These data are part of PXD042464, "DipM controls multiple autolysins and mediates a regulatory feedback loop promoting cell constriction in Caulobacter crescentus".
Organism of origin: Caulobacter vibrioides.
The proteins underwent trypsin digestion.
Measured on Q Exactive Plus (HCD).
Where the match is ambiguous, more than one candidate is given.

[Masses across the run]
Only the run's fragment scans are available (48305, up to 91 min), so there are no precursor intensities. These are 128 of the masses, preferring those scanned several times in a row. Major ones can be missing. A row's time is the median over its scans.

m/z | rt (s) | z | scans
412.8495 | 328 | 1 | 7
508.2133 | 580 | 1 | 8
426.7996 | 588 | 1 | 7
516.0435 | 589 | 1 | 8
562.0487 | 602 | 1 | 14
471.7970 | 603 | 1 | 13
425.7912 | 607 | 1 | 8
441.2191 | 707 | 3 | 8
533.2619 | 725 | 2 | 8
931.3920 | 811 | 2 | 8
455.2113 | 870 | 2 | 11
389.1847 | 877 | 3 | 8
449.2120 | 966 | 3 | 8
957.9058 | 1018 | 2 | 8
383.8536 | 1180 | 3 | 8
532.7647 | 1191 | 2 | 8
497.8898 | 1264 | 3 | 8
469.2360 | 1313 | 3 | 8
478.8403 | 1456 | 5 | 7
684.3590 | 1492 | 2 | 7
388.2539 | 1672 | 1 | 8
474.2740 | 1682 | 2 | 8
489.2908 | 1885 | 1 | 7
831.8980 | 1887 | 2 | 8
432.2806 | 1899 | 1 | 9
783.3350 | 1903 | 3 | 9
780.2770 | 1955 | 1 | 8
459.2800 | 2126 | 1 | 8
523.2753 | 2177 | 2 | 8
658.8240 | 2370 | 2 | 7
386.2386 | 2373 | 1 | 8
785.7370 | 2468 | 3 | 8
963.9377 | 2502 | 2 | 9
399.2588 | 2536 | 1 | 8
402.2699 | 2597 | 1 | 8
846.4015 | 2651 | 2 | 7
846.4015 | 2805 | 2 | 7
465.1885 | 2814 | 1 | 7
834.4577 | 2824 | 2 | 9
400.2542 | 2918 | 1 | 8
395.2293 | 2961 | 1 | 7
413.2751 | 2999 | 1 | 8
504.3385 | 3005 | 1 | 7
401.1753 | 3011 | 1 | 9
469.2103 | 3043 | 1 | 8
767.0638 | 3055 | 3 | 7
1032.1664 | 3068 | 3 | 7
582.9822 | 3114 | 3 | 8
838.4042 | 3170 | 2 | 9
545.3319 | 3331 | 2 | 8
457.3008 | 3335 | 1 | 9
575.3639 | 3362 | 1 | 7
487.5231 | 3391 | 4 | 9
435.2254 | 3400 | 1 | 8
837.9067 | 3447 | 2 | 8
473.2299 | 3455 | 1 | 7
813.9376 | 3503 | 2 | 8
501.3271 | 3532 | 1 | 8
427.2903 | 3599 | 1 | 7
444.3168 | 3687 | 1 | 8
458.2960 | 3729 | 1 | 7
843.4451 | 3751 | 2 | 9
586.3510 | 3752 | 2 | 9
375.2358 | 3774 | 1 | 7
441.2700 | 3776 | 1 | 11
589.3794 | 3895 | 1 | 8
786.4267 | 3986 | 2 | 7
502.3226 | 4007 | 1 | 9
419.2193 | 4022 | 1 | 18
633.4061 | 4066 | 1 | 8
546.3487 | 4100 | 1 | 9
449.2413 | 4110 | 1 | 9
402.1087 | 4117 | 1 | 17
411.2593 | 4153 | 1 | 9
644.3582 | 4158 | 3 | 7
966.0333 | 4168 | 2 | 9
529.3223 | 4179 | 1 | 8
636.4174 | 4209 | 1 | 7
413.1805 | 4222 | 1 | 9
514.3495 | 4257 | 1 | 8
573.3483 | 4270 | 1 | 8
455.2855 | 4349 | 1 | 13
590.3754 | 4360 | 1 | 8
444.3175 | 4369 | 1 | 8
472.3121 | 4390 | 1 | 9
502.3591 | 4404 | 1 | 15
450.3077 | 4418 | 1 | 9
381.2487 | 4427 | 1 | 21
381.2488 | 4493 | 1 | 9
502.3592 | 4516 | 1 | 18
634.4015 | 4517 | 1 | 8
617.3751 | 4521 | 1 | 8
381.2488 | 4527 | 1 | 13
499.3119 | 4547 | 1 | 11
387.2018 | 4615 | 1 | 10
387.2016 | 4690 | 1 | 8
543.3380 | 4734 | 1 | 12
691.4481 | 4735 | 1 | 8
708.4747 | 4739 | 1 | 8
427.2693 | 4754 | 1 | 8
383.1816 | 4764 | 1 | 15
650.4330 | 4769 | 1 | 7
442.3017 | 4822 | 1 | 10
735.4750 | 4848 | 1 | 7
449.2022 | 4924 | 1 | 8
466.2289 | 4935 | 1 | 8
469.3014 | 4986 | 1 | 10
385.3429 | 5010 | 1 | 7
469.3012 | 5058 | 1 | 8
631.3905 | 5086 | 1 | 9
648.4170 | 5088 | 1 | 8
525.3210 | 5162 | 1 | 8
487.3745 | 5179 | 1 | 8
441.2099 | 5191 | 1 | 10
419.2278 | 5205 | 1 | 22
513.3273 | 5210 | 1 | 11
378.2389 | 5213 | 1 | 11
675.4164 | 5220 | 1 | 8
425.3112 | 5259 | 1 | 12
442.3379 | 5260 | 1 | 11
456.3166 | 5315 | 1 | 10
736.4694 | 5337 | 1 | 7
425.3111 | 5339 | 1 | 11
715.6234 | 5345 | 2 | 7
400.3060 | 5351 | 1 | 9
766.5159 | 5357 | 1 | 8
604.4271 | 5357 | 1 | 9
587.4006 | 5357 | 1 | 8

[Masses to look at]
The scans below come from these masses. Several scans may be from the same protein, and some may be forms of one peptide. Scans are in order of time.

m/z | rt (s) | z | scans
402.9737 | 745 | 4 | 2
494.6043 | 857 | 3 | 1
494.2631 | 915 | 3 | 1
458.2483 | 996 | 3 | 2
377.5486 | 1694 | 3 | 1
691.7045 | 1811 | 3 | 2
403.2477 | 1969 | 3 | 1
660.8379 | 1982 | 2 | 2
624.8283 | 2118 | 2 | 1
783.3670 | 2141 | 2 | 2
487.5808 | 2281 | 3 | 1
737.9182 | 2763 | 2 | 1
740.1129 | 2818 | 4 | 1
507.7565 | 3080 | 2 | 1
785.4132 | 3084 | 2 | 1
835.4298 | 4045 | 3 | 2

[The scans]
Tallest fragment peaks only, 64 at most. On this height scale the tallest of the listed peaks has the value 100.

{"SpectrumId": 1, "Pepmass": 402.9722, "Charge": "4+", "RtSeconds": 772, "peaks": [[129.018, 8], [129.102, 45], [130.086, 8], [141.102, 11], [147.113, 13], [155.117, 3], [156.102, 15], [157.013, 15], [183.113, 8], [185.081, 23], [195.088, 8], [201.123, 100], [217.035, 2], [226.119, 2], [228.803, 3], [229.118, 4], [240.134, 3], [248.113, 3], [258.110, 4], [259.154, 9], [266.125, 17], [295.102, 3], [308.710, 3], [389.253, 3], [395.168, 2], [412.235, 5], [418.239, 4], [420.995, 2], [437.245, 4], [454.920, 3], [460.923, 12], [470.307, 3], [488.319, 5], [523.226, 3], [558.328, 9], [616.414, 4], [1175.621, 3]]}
Shortlist:
1. DIAGHAGEIEKVNKK (confidence 99%)
Identified fragments: 201.123 [a2]; 129.102 [y1-H2O]; 266.125 [int. AGH]; 147.113 [y1]; 460.923 [y13³⁺]; 558.328 [y10²⁺]; 130.086 [y1-NH3]; 195.088 [int. GH]; 488.319 [y4]; 229.118 [b2]; 418.239 [y11³⁺]; 437.245 [y12³⁺]; 616.414 [y5]; 258.110 [int. AGE]; 308.710 [y5²⁺]; 389.253 [y3]; 470.307 [y4-H2O]; 395.168 [int. HAGE]

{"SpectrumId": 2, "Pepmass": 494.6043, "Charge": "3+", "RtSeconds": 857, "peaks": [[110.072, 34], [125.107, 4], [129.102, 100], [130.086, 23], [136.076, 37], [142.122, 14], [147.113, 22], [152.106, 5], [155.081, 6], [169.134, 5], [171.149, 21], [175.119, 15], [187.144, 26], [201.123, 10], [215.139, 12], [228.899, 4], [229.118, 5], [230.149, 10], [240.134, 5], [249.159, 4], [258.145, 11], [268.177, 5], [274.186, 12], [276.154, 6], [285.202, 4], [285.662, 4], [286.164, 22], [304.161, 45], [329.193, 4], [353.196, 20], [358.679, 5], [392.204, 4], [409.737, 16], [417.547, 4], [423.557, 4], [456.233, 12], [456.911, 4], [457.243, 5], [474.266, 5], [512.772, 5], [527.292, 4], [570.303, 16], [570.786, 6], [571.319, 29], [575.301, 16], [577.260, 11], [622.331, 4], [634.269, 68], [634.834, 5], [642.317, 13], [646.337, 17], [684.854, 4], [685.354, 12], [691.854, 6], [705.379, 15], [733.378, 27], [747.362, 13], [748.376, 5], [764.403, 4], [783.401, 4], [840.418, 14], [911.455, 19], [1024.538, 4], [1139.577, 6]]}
Shortlist:
1. LTKDIAGHAGEIEK (confidence 99%)
Identified fragments: 129.102 [y1-H2O]; 110.072 [immonium H]; 187.144 [a2]; 130.086 [y1-NH3]; 147.113 [y1]; 911.455 [y9]; 646.337 [y6]; 575.301 [y5]; 840.418 [y8]; 215.139 [b2]; 456.233 [y9²⁺]; 258.145 [y2-H2O]; 276.154 [y2]; 1139.577 [y11]; 457.243 [y13³⁺ iso1]; 512.772 [y10²⁺]; 392.204 [y7²⁺]; 783.401 [y7]; 1024.538 [y10]; 456.911 [y13³⁺]; 684.854 [y13²⁺]

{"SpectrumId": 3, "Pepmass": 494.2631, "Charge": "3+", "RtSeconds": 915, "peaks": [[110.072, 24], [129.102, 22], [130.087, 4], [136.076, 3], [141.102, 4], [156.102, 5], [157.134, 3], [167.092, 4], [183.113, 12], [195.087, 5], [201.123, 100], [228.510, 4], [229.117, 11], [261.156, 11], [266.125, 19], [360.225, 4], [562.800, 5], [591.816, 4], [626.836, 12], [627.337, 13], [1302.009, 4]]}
Relative to scan 1, this peptide measures about 128.09 Da lighter. Recurring here: that scan's b2. Moved by the same mass: scan 1's y3 to 261.156 (y2 here), y4 to 360.225 (y3 here).
Shortlist:
1. DIAGHAGEIEKVNK (confidence 90%)
Identified fragments: 201.123 [a2]; 110.072 [immonium H]; 129.102 [y1-H2O]; 266.125 [int. AGH]; 627.337 [y12²⁺ iso1]; 626.836 [y12²⁺]; 261.156 [y2]; 229.117 [b2]; 562.800 [y10²⁺]; 195.087 [int. GH]; 360.225 [y3]; 130.087 [y1-NH3]; 167.092 [int. GH-CO]

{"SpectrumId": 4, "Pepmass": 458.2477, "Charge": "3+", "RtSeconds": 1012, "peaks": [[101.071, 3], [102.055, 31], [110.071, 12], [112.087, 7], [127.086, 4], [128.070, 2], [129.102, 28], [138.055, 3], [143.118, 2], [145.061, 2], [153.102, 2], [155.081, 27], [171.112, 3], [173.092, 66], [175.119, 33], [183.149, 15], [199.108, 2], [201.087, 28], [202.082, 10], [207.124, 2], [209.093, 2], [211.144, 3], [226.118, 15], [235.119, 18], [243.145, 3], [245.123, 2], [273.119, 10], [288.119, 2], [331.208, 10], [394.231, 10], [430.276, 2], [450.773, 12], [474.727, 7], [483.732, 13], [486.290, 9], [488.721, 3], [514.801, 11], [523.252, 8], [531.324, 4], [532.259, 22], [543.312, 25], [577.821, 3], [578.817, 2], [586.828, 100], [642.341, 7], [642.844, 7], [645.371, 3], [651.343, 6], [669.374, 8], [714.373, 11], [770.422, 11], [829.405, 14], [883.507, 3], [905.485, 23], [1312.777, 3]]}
Shortlist:
1. AESGGAITNQLRR (confidence 99%)
Identified fragments: 586.828 [y11²⁺]; 173.092 [a2]; 175.119 [y1]; 102.055 [immonium E]; 201.087 [b2]; 543.312 [y10²⁺]; 450.773 [y7²⁺]; 770.422 [y6-NH3]; 514.801 [y9²⁺]; 202.082 [int. SGG]; 394.231 [y6²⁺]; 273.119 [int. SGGA]; 486.290 [y8²⁺]; 669.374 [y5-NH3]; 112.087 [immonium R-NH3]; 642.844 [y12-H2O²⁺ iso1]; 642.341 [y12-H2O²⁺]; 651.343 [y12²⁺]; 883.507 [y7-NH3]; 577.821 [y11-H2O²⁺]; 101.071 [immonium Q]; 145.061 [int. SG]; 288.119 [b3]

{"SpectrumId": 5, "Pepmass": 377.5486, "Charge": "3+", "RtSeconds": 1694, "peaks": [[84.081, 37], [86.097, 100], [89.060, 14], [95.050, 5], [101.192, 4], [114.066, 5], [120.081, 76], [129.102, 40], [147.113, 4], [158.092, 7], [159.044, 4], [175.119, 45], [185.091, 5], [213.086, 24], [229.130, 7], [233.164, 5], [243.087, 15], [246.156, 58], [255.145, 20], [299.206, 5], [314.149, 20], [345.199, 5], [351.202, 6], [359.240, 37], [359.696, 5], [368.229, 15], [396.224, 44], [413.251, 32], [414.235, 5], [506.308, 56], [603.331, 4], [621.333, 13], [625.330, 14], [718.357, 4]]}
Shortlist:
1. KLGNPDFLAR (confidence 99%)
Identified fragments: 86.097 [immonium L/I]; 120.081 [immonium F]; 246.156 [y2]; 506.308 [y4]; 175.119 [y1]; 396.224 [b4-NH3]; 359.240 [y3]; 84.081 [immonium K-NH3]; 413.251 [b4]; 213.086 [int. PD]; 625.330 [b6]; 621.333 [y5]; 158.092 [y1-NH3]; 229.130 [y2-NH3]; 359.696 [y6²⁺]; 185.091 [int. PD-CO]; 299.206 [b3]; 603.331 [y5-H2O]

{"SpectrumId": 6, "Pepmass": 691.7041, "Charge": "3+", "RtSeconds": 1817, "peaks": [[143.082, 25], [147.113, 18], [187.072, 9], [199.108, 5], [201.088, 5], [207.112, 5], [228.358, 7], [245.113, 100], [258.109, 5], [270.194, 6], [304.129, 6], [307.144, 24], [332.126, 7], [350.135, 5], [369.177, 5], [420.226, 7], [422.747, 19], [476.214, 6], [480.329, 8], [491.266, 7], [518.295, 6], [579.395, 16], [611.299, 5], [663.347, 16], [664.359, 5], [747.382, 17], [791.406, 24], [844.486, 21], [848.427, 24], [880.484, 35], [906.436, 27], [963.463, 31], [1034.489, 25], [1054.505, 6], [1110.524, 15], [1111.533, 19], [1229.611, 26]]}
Shortlist:
1. RIPIVADDYADPTKGSGAVK (confidence 90%)
Identified fragments: 880.484 [b8]; 1229.611 [b11]; 844.486 [y9]; 422.747 [y9²⁺]; 147.113 [y1]; 579.395 [b5]; 480.329 [b4]; 518.295 [y6]; 270.194 [b2]; 611.299 [int. PIVADD]; 350.135 [int. DYA]

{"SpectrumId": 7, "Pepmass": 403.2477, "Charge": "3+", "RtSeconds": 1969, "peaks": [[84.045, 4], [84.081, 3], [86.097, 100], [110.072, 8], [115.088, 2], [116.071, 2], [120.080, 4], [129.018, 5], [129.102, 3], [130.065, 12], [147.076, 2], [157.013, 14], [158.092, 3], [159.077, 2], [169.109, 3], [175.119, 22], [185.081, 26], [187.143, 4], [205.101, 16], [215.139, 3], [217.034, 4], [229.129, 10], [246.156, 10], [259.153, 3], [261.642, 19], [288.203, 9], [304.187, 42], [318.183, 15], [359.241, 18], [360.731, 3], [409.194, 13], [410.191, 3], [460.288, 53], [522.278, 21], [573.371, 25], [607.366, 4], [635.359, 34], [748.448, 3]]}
Shortlist:
1. HRDLLLTLAR (confidence 99%)
Identified fragments: 86.097 [immonium L/I]; 460.288 [y4]; 635.359 [b5]; 573.371 [y5]; 175.119 [y1]; 522.278 [b4]; 261.642 [b4²⁺]; 359.241 [y3]; 205.101 [b3²⁺]; 318.183 [b5²⁺]; 409.194 [b3]; 246.156 [y2]; 229.129 [y2-NH3]; 110.072 [immonium H]; 607.366 [a5]; 187.143 [int. LT-CO]; 215.139 [int. LT]; 748.448 [b6]; 158.092 [y1-NH3]

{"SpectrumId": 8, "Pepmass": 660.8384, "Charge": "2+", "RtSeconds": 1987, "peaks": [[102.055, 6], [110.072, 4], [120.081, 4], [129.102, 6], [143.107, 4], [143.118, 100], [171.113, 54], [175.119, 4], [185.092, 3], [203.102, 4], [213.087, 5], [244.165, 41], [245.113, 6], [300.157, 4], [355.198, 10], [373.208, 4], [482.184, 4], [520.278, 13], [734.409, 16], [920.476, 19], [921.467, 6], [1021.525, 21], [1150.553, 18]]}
Shortlist:
1. AVETGETIFEPK (confidence 99%)
Identified fragments: 143.118 [a2]; 171.113 [b2]; 244.165 [y2]; 1021.525 [y9]; 920.476 [y8]; 1150.553 [y10]; 734.409 [y6]; 520.278 [y4]; 355.198 [y3-H2O]; 102.055 [immonium E]; 129.102 [y1-H2O]; 373.208 [y3]; 120.081 [immonium F]; 300.157 [b3]

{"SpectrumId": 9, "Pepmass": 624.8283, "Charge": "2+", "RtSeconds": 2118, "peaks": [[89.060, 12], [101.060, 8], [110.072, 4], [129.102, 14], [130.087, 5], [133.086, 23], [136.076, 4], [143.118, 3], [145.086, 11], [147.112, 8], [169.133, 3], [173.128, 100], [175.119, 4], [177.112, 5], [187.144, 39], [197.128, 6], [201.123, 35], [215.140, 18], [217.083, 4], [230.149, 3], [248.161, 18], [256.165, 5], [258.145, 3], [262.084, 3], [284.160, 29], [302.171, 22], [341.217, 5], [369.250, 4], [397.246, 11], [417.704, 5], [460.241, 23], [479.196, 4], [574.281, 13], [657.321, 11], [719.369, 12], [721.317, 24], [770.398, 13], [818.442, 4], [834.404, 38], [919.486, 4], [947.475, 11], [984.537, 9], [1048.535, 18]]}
Shortlist: unidentified

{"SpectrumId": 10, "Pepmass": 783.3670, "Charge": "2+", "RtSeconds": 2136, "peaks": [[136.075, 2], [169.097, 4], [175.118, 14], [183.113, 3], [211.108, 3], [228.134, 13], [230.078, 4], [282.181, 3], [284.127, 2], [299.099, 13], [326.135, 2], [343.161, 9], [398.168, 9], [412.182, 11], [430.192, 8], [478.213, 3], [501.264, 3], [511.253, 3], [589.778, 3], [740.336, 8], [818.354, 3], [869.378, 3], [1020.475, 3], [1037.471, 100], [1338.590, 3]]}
Shortlist:
1. LNDSVPAEYVGMDR (confidence 99%)
Identified fragments: 1037.471 [y9]; 175.118 [y1]; 228.134 [b2]; 412.182 [b4-H2O]; 343.161 [b3]; 740.336 [y6]; 430.192 [b4]; 230.078 [int. ND]; 169.097 [int. PA]; 869.378 [y7]; 211.108 [b2-NH3]; 1338.590 [y12]; 511.253 [b5-H2O]; 326.135 [b3-NH3]; 136.075 [immonium Y]

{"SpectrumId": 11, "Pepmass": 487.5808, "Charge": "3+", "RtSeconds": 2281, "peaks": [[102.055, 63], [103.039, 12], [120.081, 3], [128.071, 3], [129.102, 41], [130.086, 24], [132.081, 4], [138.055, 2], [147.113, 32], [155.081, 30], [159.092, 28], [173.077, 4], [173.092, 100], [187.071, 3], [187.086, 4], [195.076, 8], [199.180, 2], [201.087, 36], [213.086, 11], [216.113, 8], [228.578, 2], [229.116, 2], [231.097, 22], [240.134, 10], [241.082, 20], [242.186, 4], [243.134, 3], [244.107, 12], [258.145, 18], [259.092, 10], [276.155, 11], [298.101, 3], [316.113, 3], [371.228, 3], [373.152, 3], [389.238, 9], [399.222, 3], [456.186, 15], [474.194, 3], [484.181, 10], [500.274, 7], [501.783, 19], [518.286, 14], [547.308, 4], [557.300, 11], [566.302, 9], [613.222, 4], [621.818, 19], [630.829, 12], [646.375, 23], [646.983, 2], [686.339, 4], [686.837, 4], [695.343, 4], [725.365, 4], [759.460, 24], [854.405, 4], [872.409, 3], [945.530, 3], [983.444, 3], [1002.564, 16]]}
Shortlist:
1. AEEEGWLKEIEK (confidence 99%)
Identified fragments: 173.092 [a2]; 102.055 [immonium E]; 129.102 [y1-H2O]; 201.087 [b2]; 147.113 [y1]; 159.092 [immonium W]; 759.460 [y6]; 130.086 [y1-NH3]; 646.375 [y5]; 231.097 [int. EE-CO]; 241.082 [int. EE-H2O]; 501.783 [y8²⁺]; 621.818 [y10-H2O²⁺]; 258.145 [y2-H2O]; 1002.564 [y8]; 518.286 [y4]; 630.829 [y10²⁺]; 244.107 [int. GW]; 276.155 [y2]; 557.300 [y9-H2O²⁺]; 259.092 [int. EE]; 389.238 [y3]; 566.302 [y9²⁺]; 216.113 [int. GW-CO]; 500.274 [y4-H2O]; 695.343 [y11²⁺]; 242.186 [int. LK]; 686.837 [y11-NH3²⁺]; 686.339 [y11-H2O²⁺]; 945.530 [y7]; 243.134 [int. EI]; 298.101 [int. EEG-H2O]; 187.071 [int. EG]; 316.113 [int. EEG]; 371.228 [y3-H2O]; 373.152 [int. EGW]

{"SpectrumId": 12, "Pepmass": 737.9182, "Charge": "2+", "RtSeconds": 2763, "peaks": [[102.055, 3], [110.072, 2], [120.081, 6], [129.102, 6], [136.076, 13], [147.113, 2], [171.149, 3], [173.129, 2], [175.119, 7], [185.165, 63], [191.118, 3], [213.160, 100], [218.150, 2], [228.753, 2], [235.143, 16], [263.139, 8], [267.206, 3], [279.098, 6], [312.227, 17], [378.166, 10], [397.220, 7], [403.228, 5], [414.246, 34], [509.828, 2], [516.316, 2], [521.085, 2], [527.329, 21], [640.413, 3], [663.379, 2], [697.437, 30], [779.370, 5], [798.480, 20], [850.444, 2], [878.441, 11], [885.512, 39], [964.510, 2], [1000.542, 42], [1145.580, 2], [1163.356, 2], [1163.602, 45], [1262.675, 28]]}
Shortlist:
1. IVVYDSTGILPAAR (confidence 99%)
Identified fragments: 213.160 [b2]; 185.165 [a2]; 1163.602 [y11]; 1000.542 [y10]; 885.512 [y9]; 414.246 [y4]; 697.437 [y7]; 1262.675 [y12]; 527.329 [y5]; 798.480 [y8]; 312.227 [b3]; 235.143 [int. VY-CO]; 136.076 [immonium Y]; 378.166 [int. VYD]; 263.139 [int. VY]; 397.220 [y4-NH3]; 175.119 [y1]; 279.098 [int. YD]; 640.413 [y6]

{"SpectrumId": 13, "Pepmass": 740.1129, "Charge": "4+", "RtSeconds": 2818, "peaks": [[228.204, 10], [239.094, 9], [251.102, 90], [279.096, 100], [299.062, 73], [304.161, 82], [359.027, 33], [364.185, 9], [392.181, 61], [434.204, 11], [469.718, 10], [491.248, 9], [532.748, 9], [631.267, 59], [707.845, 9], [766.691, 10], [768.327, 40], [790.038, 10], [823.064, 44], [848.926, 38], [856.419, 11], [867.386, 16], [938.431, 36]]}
Shortlist:
1. DYIVVATTRPETMLGDTGVAVHPDDER (confidence 90%)
Identified fragments: 279.096 [b2]; 251.102 [a2]; 304.161 [y2]; 392.181 [b3]; 631.267 [y5]; 823.064 [y23³⁺]; 768.327 [y6]; 938.431 [y8]; 867.386 [y7]; 434.204 [y7²⁺]; 790.038 [y22³⁺]; 469.718 [y8²⁺]; 364.185 [a3]; 491.248 [b4]

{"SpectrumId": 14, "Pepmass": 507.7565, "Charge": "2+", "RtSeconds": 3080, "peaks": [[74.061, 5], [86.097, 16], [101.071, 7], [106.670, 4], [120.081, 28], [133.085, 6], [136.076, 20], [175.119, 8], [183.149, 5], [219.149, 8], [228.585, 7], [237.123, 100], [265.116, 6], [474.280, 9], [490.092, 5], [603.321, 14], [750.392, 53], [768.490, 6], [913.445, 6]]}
Shortlist:
1. TYFEWLR (confidence 99%)
Identified fragments: 237.123 [a2]; 750.392 [y5]; 120.081 [immonium F]; 136.076 [immonium Y]; 86.097 [immonium L/I]; 603.321 [y4]; 474.280 [y3]; 175.119 [y1]; 265.116 [b2]; 913.445 [y6]; 74.061 [a1]

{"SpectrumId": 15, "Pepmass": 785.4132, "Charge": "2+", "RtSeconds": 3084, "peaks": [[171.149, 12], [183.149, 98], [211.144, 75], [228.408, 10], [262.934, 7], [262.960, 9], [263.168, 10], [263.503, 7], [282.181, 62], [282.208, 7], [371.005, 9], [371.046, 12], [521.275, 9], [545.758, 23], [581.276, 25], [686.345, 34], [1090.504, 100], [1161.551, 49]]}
Shortlist:
1. VVPIAPEDLDVMGSK (confidence 90%)
Identified fragments: 1090.504 [y10]; 183.149 [int. PI-CO]; 211.144 [int. PI]; 282.181 [int. PIA]; 1161.551 [y11]; 686.345 [y13²⁺]; 581.276 [y11²⁺]; 545.758 [y10²⁺]; 171.149 [a2]; 521.275 [y5]

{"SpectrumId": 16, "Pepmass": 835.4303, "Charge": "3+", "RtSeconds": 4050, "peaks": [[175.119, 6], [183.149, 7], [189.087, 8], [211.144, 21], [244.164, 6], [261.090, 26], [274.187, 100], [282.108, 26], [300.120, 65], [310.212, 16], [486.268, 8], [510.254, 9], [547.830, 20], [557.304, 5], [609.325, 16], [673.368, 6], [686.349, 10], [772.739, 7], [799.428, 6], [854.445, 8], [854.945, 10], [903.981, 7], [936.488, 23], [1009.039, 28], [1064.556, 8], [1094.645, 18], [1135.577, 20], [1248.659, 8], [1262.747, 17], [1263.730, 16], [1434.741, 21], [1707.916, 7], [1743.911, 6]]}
Shortlist:
1. STPSDPLVTTAWLAQHLEAPDVR (confidence 99%)
Identified fragments: 274.187 [y2]; 300.120 [int. PSD]; 1009.039 [y18²⁺]; 282.108 [int. PSD-H2O]; 936.488 [y8]; 211.144 [int. PL]; 1434.741 [y12]; 1135.577 [y10]; 609.325 [int. PSDPLV]; 310.212 [int. PLV]; 854.945 [y15²⁺ iso1]; 686.349 [y6]; 510.254 [int. PSDPL]; 1064.556 [y9]; 854.445 [y15²⁺]; 189.087 [b2]; 486.268 [y4]; 1248.659 [y11]; 772.739 [y21³⁺]; 903.981 [y16²⁺]; 183.149 [int. PL-CO]; 799.428 [y7]; 175.119 [y1]; 557.304 [y5]

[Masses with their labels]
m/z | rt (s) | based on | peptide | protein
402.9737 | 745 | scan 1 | DIAGHAGEIEKVNKK | valS
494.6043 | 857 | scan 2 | LTKDIAGHAGEIEK | valS
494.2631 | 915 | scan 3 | DIAGHAGEIEKVNK | valS
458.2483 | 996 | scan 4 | AESGGAITNQLRR | valS
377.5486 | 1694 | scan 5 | KLGNPDFLAR | valS
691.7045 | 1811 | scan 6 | RIPIVADDYADPTKGSGAVK | valS
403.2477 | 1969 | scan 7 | HRDLLLTLAR | valS
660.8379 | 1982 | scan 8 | AVETGETIFEPK | valS
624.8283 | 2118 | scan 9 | unlabelled | -
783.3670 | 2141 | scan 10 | LNDSVPAEYVGMDR | valS
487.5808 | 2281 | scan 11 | AEEEGWLKEIEK | valS
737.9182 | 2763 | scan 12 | IVVYDSTGILPAAR | 3-mercaptopyruvate sulfurtransferase (A0A0H3C879)
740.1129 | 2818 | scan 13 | DYIVVATTRPETMLGDTGVAVHPDDER | valS
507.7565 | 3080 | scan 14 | TYFEWLR | valS
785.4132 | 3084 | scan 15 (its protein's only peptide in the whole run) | VVPIAPEDLDVMGSK | ccrMIM (rests on one peptide)
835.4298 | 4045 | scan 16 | STPSDPLVTTAWLAQHLEAPDVR | 3-mercaptopyruvate sulfurtransferase (A0A0H3C879)

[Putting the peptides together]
- Scans 1, 2, 3, 4, 5, 6, 7, 8, 10, 11, 13 and 14: 12 peptides of Valine--tRNA ligase (valS, Q9A8N3). These scans cover residues 120-132, 230-256, 273-292, 322-335, 346-357, 394-405, 410-416, 796-805 and 846-872 of its 906 residues.
- Scans 12 and 16: 2 peptides of 3-mercaptopyruvate sulfurtransferase (CCNA_01492, A0A0H3C879). These scans cover residues 2-24 and 91-104 of its 285 residues.